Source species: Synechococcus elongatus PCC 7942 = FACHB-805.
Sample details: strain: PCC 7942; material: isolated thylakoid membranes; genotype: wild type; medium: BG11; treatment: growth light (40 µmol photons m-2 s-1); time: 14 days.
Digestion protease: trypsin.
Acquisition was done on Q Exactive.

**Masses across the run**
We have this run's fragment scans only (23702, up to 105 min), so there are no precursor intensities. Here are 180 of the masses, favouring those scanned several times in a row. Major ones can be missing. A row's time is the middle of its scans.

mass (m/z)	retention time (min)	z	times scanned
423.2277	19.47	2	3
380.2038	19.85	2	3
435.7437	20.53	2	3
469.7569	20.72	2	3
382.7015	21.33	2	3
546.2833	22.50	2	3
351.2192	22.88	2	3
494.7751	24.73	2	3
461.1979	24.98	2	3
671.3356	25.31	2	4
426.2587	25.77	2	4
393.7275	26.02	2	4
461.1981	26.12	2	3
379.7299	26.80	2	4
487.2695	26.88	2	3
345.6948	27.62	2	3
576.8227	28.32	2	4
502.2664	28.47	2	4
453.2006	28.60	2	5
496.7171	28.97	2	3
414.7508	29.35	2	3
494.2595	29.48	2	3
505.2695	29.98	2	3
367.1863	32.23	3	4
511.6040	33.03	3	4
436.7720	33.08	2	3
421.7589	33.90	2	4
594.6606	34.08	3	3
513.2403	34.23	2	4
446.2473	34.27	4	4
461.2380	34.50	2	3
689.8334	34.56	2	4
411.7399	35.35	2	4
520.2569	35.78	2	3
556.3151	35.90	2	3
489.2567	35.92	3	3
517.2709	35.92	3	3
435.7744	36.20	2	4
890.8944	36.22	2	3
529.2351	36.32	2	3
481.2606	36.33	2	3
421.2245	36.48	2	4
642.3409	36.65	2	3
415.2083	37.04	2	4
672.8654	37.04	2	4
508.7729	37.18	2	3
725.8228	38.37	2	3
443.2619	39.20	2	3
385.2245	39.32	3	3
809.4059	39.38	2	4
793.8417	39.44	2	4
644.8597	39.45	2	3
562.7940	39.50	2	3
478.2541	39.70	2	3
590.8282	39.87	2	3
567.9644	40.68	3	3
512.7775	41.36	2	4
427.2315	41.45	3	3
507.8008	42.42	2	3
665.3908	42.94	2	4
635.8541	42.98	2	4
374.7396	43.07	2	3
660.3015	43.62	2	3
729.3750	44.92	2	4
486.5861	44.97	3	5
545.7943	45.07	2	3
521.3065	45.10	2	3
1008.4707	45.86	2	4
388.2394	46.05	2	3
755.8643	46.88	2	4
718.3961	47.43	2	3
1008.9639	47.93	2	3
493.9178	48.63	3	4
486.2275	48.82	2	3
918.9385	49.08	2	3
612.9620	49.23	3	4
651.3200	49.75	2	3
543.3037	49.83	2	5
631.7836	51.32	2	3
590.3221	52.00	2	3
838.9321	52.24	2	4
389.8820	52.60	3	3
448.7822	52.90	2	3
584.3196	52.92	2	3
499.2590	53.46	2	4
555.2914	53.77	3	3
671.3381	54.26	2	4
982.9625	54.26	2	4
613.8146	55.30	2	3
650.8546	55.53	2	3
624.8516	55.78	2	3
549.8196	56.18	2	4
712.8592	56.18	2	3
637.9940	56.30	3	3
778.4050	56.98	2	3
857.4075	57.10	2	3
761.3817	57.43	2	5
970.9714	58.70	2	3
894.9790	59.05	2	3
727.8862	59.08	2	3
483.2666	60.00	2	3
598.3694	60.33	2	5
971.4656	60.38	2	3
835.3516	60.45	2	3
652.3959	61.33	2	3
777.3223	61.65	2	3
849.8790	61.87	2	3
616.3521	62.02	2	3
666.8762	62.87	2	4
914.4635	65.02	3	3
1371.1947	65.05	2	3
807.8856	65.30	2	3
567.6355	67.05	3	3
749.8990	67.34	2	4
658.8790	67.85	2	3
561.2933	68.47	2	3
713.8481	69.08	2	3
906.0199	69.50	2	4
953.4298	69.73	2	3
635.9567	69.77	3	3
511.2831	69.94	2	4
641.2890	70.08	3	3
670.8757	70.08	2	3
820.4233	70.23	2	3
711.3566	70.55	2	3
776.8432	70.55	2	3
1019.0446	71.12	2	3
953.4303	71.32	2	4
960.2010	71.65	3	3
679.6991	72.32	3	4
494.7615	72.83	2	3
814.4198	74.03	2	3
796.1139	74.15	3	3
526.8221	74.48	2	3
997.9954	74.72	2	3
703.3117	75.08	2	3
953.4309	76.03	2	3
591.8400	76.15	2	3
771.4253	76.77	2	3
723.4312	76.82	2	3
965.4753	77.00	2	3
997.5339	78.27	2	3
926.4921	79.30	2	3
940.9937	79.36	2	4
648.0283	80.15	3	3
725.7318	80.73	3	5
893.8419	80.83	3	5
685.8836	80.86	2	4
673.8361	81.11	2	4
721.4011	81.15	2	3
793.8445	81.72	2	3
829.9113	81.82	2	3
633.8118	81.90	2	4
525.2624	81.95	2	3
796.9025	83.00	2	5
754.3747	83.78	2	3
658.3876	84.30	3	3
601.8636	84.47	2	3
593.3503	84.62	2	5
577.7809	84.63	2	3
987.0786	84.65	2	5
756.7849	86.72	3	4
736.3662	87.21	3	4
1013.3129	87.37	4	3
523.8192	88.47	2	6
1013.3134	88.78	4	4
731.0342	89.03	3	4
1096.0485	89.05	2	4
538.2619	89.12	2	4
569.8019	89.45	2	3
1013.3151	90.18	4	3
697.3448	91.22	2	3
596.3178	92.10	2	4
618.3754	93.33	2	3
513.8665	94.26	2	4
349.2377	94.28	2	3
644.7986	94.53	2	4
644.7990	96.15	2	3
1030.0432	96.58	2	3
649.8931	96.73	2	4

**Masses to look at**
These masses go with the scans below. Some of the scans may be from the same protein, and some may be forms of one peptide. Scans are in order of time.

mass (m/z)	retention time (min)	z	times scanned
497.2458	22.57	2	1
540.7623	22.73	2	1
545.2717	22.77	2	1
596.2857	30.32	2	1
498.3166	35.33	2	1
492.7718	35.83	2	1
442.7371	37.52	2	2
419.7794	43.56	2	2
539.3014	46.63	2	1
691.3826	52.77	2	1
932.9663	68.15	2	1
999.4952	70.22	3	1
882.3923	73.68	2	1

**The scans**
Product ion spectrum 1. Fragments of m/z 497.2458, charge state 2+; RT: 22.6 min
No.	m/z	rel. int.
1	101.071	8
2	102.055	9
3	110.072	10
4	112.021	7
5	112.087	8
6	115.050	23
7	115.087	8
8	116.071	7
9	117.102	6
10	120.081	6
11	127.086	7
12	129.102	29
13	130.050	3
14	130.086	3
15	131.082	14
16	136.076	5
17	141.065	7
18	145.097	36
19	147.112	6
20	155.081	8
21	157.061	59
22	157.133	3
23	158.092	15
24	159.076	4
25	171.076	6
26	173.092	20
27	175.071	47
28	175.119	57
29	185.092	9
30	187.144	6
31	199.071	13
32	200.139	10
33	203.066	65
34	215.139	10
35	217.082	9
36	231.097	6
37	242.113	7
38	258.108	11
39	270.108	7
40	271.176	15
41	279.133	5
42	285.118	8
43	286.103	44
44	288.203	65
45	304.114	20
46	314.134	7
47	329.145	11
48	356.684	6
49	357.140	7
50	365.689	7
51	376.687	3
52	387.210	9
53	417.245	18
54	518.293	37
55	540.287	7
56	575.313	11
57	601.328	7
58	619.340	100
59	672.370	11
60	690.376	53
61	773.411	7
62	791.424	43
Labelled peaks:
- y5, 619.340
- b2, 203.066
- y2, 288.203
- y1, 175.119
- y6, 690.376
- a2, 175.071
- b3-H2O, 286.103
- y7, 791.424
- y4, 518.293
- TA-CO internal, 145.097
- b3, 304.114
- TA internal, 173.092
- y3, 417.245
- y2-NH3, 271.176
- y1-NH3, 158.092
- DT-H2O internal, 199.071
- y6-H2O, 672.370
- y7-H2O++, 387.210
- imm. E, 102.055
- DT internal, 217.082
- imm. R-NH3, 112.087
- TA-H2O internal, 155.081
- y7-H2O, 773.411
- b4-H2O, 357.140
- y5-H2O, 601.328
- TE internal, 231.097
Sequence: SDTATTELR - 99%

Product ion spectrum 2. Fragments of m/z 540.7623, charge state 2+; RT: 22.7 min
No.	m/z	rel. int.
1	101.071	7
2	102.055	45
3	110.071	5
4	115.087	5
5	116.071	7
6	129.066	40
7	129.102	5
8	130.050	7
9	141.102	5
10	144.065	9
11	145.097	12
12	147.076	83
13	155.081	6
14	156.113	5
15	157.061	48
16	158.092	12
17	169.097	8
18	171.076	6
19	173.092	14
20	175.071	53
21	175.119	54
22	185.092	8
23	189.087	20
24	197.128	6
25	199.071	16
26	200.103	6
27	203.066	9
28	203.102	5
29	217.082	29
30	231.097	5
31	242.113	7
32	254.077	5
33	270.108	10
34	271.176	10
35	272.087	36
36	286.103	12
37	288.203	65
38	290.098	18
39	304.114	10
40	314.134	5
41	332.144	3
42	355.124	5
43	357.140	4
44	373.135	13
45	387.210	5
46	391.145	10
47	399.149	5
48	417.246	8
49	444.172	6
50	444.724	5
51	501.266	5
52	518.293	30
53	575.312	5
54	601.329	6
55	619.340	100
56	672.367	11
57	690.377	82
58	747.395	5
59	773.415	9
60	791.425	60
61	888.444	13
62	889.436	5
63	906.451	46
Relative to scan 1, this peptide measures about 87.03 Da heavier. Recurring here: scan 1's y1, y2, y3, y4, y5, y6 and y7. Moved by the same mass: that scan's b2 to 290.098 (b3 here), b3 to 391.145 (b4 here).
Labelled peaks:
- y5, 619.340
- a2, 147.076
- y6, 690.377
- y2, 288.203
- y7, 791.425
- y1, 175.119
- b2, 175.071
- b2-H2O, 157.061
- y8, 906.451
- imm. E, 102.055
- b3-H2O, 272.087
- y4, 518.293
- DT internal, 217.082
- DT-CO internal, 189.087
- b3, 290.098
- DT-H2O internal, 199.071
- TA internal, 173.092
- b4-H2O, 373.135
- y8-H2O, 888.444
- TA-CO internal, 145.097
- SDT-H2O internal, 286.103
- y1-NH3, 158.092
- y6-H2O, 672.367
- y2-NH3, 271.176
- b4, 391.145
- SDT internal, 304.114
- y7-H2O, 773.415
- SD internal, 203.066
- y3, 417.246
- TT-H2O internal, 185.092
- b5-H2O, 444.172
- TA-H2O internal, 155.081
- y5-H2O, 601.329
- TE internal, 231.097
- TTE-H2O internal, 314.134
- y7-H2O++, 387.210
- y4-NH3, 501.266
- TT internal, 203.102
- y8-H2O++, 444.724
- TTE internal, 332.144
Sequence: SSDTATTELR - 99%

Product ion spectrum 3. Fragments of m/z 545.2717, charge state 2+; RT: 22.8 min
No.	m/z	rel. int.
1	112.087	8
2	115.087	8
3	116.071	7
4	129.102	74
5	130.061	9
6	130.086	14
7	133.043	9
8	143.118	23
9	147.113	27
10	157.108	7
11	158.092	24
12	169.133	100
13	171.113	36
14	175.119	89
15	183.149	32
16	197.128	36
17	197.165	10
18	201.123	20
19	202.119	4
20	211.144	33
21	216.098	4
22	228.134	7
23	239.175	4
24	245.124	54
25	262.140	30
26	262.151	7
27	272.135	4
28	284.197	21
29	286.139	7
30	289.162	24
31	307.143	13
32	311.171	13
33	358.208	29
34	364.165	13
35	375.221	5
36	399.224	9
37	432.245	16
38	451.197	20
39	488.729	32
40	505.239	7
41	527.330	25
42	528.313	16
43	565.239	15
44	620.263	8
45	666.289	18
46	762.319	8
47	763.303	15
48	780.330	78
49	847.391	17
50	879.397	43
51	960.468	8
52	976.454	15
Labelled peaks:
- y7, 780.330
- y1-H2O, 129.102
- y8, 879.397
- b2, 211.144
- a2, 183.149
- y9++, 488.729
- y1, 147.113
- y4, 451.197
- y6, 666.289
- y9, 976.454
- y5, 565.239
- y7-NH3, 763.303
- y1-NH3, 130.086
- PVN internal, 311.171
- y3, 364.165
- y2, 307.143
- imm. C(cam), 133.043
- y7-H2O, 762.319
Sequence: LPVNTNSGC[+57.0215]K - 99%
Likely also present: KINIDTDNR, 2+, precursor 544.79. Ions: y1 175.119, y2 289.162, y4 505.239, y5 620.263, y7 847.391, y8 960.468

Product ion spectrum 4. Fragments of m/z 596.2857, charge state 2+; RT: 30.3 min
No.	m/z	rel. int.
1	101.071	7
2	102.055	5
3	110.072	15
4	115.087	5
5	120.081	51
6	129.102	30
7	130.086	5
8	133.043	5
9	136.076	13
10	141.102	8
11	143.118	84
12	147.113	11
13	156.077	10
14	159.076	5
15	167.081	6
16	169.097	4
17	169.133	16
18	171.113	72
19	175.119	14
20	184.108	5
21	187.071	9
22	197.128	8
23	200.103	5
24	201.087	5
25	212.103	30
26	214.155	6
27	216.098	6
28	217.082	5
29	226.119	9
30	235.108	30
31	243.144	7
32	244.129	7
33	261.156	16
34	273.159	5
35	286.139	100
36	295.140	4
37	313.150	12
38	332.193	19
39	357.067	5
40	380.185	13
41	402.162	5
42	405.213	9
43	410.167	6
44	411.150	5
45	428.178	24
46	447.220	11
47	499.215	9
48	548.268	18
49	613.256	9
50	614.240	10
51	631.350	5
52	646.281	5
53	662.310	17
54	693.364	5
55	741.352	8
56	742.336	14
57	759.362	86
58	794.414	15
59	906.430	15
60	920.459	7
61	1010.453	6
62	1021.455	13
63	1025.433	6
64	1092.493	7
Labelled peaks:
- b3, 286.139
- y7, 759.362
- a2, 143.118
- b2, 171.113
- imm. F, 120.081
- y1-H2O, 129.102
- PN internal, 212.103
- PNTD internal, 428.178
- y3, 332.193
- y5, 548.268
- y6, 662.310
- y2, 261.156
- y8, 906.430
- y7-NH3, 742.336
- y7++, 380.185
- y9, 1021.455
- PNT internal, 313.150
- y1, 147.113
- y4, 447.220
- PNTDA internal, 499.215
- AD internal, 187.071
- PNTDAN internal, 613.256
- y7-H2O, 741.352
- y2-H2O, 243.144
- y2-NH3, 244.129
- y10, 1092.493
- NT internal, 216.098
- PN-CO internal, 184.108
- NTDA internal, 402.162
- y1-NH3, 130.086
- TD internal, 217.082
- AD-CO internal, 159.076
- PNT-H2O internal, 295.140
Sequence: VADFPNTDANK - 99%

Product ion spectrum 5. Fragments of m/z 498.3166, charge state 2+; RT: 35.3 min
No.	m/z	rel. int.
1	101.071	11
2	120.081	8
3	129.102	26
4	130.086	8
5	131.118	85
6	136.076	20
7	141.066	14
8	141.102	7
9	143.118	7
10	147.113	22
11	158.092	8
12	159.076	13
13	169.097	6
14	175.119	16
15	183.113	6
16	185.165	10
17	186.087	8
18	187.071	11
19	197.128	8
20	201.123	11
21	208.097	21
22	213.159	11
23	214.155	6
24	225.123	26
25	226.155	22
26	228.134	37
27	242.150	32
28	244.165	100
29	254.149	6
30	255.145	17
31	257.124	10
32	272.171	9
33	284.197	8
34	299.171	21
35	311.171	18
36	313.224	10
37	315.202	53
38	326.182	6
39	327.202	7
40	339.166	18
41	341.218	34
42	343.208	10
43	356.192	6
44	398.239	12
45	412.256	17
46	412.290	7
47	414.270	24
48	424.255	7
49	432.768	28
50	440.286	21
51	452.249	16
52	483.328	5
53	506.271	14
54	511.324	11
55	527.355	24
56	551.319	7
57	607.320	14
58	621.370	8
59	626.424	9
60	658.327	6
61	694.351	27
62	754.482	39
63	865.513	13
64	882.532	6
Labelled peaks:
- y2, 244.165
- y3, 315.202
- y8, 754.482
- GAV internal, 228.134
- GAVI internal, 341.218
- b2, 242.150
- b2-NH3, 225.123
- y1-H2O, 129.102
- y4, 414.270
- y5, 527.355
- y2-H2O, 226.155
- y1, 147.113
- b3, 299.171
- b5-NH3, 452.249
- y9-NH3, 865.513
- imm. Q, 101.071
- QGA internal, 257.124
- y6, 626.424
- y1-NH3, 130.086
- AVI internal, 284.197
- y9, 882.532
- a2, 214.155
- QGAV internal, 356.192
Sequence: IQGAVIVAPK - 99%
Likely also present: ADLSTYAPR, 2+, precursor 497.25. Ions: y1 175.119, b2 187.071, y2 272.171, y3 343.208, y4 506.271, y5 607.320, y6 694.351

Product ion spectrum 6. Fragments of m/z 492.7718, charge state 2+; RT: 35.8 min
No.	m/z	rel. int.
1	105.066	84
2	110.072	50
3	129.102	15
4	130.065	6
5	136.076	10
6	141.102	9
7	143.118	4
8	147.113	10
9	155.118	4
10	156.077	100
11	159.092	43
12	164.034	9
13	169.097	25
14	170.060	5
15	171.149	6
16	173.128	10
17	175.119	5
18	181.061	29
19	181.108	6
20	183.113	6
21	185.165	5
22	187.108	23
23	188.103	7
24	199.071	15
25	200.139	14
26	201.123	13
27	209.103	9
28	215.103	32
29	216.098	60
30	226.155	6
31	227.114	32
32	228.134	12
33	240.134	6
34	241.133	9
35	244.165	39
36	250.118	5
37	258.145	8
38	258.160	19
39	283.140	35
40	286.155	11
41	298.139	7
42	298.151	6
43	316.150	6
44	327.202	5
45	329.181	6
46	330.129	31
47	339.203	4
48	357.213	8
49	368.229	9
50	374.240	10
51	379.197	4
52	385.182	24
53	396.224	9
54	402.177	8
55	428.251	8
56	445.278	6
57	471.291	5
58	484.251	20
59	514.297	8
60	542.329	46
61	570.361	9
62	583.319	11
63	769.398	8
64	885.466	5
Labelled peaks:
- y5, 542.329
- b2, 215.103
- b3, 330.129
- a2, 187.108
- y1-H2O, 129.102
- y3, 374.240
- y1, 147.113
- y3-NH3, 357.213
- y4-NH3, 428.251
- y4, 445.278
- y8, 885.466
Sequence: VDDIPANLK - 99%

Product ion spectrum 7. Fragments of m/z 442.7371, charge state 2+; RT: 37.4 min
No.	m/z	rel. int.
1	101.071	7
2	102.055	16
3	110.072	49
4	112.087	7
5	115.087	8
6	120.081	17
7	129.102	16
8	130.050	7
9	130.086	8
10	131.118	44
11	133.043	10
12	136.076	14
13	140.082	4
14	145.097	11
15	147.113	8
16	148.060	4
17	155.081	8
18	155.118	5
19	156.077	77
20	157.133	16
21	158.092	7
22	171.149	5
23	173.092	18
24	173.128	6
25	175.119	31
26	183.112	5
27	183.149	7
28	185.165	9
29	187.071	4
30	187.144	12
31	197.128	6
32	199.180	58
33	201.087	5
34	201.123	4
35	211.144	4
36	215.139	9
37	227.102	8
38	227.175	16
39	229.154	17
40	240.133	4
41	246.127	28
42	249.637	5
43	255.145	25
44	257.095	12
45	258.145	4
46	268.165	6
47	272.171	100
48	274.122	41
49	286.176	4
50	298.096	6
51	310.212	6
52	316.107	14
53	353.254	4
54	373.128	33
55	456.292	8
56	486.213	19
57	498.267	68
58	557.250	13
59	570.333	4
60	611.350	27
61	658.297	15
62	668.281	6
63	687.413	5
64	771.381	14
Labelled peaks:
- y2, 272.171
- y4, 498.267
- b2, 274.122
- y1, 175.119
- a2, 246.127
- y5, 611.350
- y2-NH3, 255.145
- imm. E, 102.055
- y6, 771.381
- imm. C(cam), 133.043
- imm. R-NH3, 112.087
- y1-NH3, 158.092
- y4++, 249.637
Sequence: LC[+57.0215]IPEPR - 98%

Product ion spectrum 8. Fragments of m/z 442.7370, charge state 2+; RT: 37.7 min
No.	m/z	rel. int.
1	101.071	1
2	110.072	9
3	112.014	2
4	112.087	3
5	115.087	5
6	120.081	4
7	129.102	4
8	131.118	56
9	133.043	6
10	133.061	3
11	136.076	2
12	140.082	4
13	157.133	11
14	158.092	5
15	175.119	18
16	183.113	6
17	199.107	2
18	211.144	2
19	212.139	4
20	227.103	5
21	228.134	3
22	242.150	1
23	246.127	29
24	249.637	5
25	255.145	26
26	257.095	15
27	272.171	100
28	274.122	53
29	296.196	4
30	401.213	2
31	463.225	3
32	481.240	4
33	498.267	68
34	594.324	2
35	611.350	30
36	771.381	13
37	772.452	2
Same precursor as scan 7 and at about the same time. Shared peaks include scan 7's b2, y1, y2, y4, y4++, y5 and y6.
Labelled peaks:
- y2, 272.171
- y4, 498.267
- b2, 274.122
- y5, 611.350
- a2, 246.127
- y2-NH3, 255.145
- y1, 175.119
- y6, 771.381
- imm. C(cam), 133.043
- y1-NH3, 158.092
- PE internal, 227.103
- y4++, 249.637
- y4-NH3, 481.240
- imm. R-NH3, 112.087
- y3, 401.213
- y5-NH3, 594.324
- IP internal, 211.144
- PE-CO internal, 199.107
Sequence: LC[+57.0215]IPEPR - 99%

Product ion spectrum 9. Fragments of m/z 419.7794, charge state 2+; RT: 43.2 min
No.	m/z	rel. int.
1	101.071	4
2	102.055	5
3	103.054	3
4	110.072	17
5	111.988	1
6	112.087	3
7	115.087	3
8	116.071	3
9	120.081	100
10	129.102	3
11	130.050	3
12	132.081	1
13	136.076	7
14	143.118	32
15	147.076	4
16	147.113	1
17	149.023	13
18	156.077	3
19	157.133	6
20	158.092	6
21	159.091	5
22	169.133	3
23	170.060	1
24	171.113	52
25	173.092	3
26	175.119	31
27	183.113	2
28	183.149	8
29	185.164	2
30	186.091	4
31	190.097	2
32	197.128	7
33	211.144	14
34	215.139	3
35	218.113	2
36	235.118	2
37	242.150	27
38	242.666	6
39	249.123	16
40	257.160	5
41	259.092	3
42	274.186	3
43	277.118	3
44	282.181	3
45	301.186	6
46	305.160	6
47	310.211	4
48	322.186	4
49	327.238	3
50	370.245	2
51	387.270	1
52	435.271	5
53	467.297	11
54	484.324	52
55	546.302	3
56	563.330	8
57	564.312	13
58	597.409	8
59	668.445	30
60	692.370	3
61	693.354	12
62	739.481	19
Labelled peaks:
- b2, 171.113
- y4, 484.324
- a2, 143.118
- y1, 175.119
- y6, 668.445
- b3, 242.150
- y7, 739.481
- LP internal, 211.144
- y4-NH3, 467.297
- LP-CO internal, 183.149
- y5, 597.409
- y4++, 242.666
- y1-NH3, 158.092
- y2-NH3, 257.160
- PLV internal, 310.211
- imm. R-NH3, 112.087
- ALP internal, 282.181
- y2, 274.186
- y7++, 370.245
- y3, 387.270
Sequence: VAALPLVR - 99%

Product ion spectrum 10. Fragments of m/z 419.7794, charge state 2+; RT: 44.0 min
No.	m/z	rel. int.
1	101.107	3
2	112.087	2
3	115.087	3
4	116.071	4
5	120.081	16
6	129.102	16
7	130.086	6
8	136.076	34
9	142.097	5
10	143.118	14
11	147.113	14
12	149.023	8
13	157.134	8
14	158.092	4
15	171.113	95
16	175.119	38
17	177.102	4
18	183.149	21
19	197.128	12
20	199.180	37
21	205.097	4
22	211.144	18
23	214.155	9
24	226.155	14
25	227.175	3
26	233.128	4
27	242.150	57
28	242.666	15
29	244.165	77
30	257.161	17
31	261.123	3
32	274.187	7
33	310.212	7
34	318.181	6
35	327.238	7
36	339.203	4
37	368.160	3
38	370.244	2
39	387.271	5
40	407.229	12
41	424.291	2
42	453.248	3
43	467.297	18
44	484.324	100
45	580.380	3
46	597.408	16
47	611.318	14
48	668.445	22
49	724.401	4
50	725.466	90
The same precursor as scan 9. Recurring here: that scan's y1, y2, y3, y4, y4++, y5, y6 and y7++.
Labelled peaks:
- y4, 484.324
- b2, 171.113
- b3, 242.150
- y1, 175.119
- y6, 668.445
- LP-CO internal, 183.149
- LP internal, 211.144
- y4-NH3, 467.297
- y2-NH3, 257.161
- y5, 597.408
- y4++, 242.666
- a2, 143.118
- a3, 214.155
- PLV internal, 310.212
- y2, 274.187
- y3, 387.271
- y1-NH3, 158.092
- y5-NH3, 580.380
- y7++, 370.244
- imm. R-NH3, 112.087
Sequence: VAALPLVR - 99%

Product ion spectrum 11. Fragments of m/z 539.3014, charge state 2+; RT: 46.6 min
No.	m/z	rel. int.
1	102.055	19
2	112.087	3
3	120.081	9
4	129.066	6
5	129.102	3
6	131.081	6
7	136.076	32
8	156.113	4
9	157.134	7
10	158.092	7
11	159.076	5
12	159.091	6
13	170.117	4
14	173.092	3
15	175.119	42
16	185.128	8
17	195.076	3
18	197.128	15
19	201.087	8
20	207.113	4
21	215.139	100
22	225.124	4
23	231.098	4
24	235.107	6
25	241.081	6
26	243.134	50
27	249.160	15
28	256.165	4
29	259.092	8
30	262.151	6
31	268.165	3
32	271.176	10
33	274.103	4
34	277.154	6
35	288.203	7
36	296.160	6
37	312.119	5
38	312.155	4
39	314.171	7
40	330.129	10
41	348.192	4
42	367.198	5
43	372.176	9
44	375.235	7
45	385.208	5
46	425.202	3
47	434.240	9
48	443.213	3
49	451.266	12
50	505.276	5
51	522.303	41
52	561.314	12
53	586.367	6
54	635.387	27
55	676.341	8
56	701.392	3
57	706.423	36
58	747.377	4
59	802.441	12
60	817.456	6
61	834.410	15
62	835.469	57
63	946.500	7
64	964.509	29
Labelled peaks:
- a2, 215.139
- y7, 835.469
- b2, 243.134
- y1, 175.119
- y4, 522.303
- y6, 706.423
- imm. Y, 136.076
- y8, 964.509
- y5, 635.387
- imm. E, 102.055
- YL-CO internal, 249.160
- y3, 451.266
- EEA internal, 330.129
- y2-NH3, 271.176
- y3-NH3, 434.240
- b3, 372.176
- EA internal, 201.087
- EE internal, 259.092
- AI internal, 185.128
- y8-H2O, 946.500
- y1-NH3, 158.092
- AI-CO internal, 157.134
- EAI internal, 314.171
- y2, 288.203
- y7-H2O, 817.456
- EE-H2O internal, 241.081
- AY internal, 235.107
- EAI-H2O internal, 296.160
- YL internal, 277.154
- y4-NH3, 505.276
- EEA-H2O internal, 312.119
- EAIA internal, 385.208
- IAY internal, 348.192
- b2-H2O, 225.124
- AIA internal, 256.165
- EE-CO internal, 231.098
- AY-CO internal, 207.113
- b4, 443.213
- EA-CO internal, 173.092
- b4-H2O, 425.202
- imm. R-NH3, 112.087
Sequence: IEEAIAYLR - 99%

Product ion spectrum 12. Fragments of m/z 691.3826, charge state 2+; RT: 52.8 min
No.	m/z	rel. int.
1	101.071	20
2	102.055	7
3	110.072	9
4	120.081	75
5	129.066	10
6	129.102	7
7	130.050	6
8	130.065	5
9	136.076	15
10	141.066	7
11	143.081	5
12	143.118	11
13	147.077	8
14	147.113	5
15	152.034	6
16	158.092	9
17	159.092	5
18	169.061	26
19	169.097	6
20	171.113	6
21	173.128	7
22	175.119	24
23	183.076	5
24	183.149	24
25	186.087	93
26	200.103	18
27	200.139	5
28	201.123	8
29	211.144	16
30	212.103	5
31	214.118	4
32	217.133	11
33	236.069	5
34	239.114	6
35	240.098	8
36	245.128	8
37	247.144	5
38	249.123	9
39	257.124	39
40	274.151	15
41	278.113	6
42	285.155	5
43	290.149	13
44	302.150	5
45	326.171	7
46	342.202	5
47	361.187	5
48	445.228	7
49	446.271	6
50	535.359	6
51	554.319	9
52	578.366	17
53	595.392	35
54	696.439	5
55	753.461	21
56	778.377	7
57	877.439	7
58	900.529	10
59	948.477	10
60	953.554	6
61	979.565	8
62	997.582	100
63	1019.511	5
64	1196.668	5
Labelled peaks:
- y9, 997.582
- b2, 186.087
- imm. F, 120.081
- b3, 257.124
- y5, 595.392
- b2-NH3, 169.061
- y1, 175.119
- PL-CO internal, 183.149
- y7, 753.461
- imm. Q, 101.071
- QA internal, 200.103
- y5-NH3, 578.366
- PL internal, 211.144
- PF-CO internal, 217.133
- y8, 900.529
- y10-H2O++, 554.319
- a2, 158.092
- y9-H2O, 979.565
- PF internal, 245.128
- b3-NH3, 240.098
- b3-H2O, 239.114
- y11, 1196.668
- y6, 696.439
- PFG internal, 302.150
Sequence: GQAQPFGTPPLLR - 99%

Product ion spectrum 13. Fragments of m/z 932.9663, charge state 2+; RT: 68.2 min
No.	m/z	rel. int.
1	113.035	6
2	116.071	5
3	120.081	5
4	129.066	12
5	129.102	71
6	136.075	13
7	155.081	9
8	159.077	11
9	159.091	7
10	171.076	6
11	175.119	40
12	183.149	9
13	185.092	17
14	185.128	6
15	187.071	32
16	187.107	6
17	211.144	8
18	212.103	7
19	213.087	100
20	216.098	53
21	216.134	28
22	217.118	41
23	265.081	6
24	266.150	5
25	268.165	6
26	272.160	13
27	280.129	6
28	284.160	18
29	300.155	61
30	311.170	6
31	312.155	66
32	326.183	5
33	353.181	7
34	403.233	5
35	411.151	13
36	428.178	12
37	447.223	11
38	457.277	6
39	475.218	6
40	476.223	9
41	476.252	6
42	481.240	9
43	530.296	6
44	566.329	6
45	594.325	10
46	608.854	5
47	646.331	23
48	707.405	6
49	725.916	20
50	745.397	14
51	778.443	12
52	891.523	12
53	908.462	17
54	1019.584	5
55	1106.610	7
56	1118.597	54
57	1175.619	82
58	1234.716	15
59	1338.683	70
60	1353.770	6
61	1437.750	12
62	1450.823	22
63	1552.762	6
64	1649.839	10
Labelled peaks:
- y10, 1175.619
- y11, 1338.683
- PDV internal, 312.155
- y9, 1118.597
- b2, 216.098
- y1, 175.119
- y5, 646.331
- y7, 908.462
- y6, 745.397
- imm. Y, 136.075
- b4-NH3, 411.151
- y12, 1437.750
- b4, 428.178
- y14, 1649.839
- y3, 476.223
- imm. W, 159.091
- PLYVG internal, 530.296
- GPL internal, 268.165
- PDVY internal, 475.218
Sequence: TNPDVYGPLYVGIWDR - 99%

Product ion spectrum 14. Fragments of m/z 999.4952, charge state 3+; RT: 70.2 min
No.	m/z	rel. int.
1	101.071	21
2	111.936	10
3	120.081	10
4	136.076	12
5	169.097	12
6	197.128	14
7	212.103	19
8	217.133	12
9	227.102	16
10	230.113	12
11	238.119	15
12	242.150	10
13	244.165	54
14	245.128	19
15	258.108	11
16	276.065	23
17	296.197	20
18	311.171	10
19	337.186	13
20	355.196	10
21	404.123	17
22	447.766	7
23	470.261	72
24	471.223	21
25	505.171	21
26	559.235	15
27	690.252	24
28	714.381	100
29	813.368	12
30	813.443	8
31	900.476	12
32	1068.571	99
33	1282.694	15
Labelled peaks:
- y6, 714.381
- y10, 1068.571
- y4, 470.261
- y2, 244.165
- b6, 690.252
- b2, 276.065
- imm. Q, 101.071
- PFPE internal, 471.223
- b4, 505.171
- PF internal, 245.128
- PN internal, 212.103
- b3, 404.123
- PE internal, 227.102
- y12, 1282.694
- VP internal, 197.128
- PA internal, 169.097
- QT internal, 230.113
- y8, 900.476
- PF-CO internal, 217.133
- EGA internal, 258.108
- imm. F, 120.081
- y3-H2O, 355.196
- y7, 813.443
Sequence: DC[+57.0215]QTGQGPNSTVEGAVITLPASVPFPEPK - 90%

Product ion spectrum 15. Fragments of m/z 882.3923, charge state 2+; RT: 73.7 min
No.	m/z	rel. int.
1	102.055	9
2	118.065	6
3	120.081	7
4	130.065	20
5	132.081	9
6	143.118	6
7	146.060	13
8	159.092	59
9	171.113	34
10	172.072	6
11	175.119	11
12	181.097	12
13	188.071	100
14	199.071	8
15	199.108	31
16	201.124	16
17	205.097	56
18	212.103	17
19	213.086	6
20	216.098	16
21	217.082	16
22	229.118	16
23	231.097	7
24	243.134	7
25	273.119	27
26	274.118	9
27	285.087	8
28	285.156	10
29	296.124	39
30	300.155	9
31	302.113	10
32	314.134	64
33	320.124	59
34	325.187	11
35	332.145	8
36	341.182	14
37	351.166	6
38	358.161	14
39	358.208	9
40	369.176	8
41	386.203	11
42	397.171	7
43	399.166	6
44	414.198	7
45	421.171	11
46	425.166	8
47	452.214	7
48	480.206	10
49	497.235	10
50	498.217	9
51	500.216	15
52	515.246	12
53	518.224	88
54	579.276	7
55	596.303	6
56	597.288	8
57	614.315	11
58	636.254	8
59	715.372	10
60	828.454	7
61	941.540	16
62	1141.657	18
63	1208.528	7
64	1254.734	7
Labelled peaks:
- y4, 518.224
- SEP internal, 314.134
- imm. W, 159.092
- y2, 320.124
- y1, 205.097
- SEP-H2O internal, 296.124
- b3, 273.119
- b2, 216.098
- y4-H2O, 500.216
- b5, 515.246
- b6, 614.315
- y3, 421.171
- b4, 386.203
- y2-H2O, 302.113
- NGL internal, 285.156
- b5-H2O, 497.235
- GLE internal, 300.155
- a4, 358.208
- b5-NH3, 498.217
- imm. E, 102.055
- b6-NH3, 597.288
- b4-NH3, 369.176
- b2-NH3, 199.071
- NGLE internal, 414.198
- b6-H2O, 596.303
Sequence: TNGLEVWTESEPTDW - 99%
Likely also present: ADPNLLTVILPQSLDR, 2+, precursor 883.00. Ions: y1 175.119, y6 715.372, y7 828.454, y8 941.540, y10 1141.657, y11 1254.734

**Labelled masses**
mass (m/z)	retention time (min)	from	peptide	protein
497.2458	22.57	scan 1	SDTATTELR	NIL domain-containing protein (Q31PS2)
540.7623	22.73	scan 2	SSDTATTELR	NIL domain-containing protein (Q31PS2)
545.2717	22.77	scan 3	LPVNTNSGC[+57.0215]K	Uncharacterized protein (Q31KA6)
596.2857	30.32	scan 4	VADFPNTDANK	Uncharacterized protein (Q31KA6)
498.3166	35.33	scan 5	IQGAVIVAPK	Uncharacterized protein (Q31KA6)
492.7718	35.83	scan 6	VDDIPANLK	Uncharacterized protein (Q31KA6)
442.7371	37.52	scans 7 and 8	LC[+57.0215]IPEPR	NIL domain-containing protein (Q31PS2)
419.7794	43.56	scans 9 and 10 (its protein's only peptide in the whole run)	VAALPLVR	FAD-binding PCMH-type domain-containing protein (Q31QS0) (rests on one peptide)
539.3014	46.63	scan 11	IEEAIAYLR	NIL domain-containing protein (Q31PS2)
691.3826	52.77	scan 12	GQAQPFGTPPLLR	Uncharacterized protein (Q31KA6)
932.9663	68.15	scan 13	TNPDVYGPLYVGIWDR	Uncharacterized protein (Q31KA6)
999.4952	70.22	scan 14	DC[+57.0215]QTGQGPNSTVEGAVITLPASVPFPEPK	Uncharacterized protein (Q31KA6)
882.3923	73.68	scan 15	TNGLEVWTESEPTDW	NIL domain-containing protein (Q31PS2)

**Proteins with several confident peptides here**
- Scans 1, 2, 7, 8, 11 and 15: 5 peptides of NIL domain-containing protein (Synpcc7942_0917, Q31PS2). These scans cover residues 2-11, 14-20 and 65-88 of its 88 residues.
- Scans 3, 4, 5, 6, 12, 13 and 14: 7 peptides of Uncharacterized protein (Synpcc7942_2483, Q31KA6). These scans cover residues 245-273, 291-314, 320-328, 344-353, 410-419 and 433-448 of its 494 residues.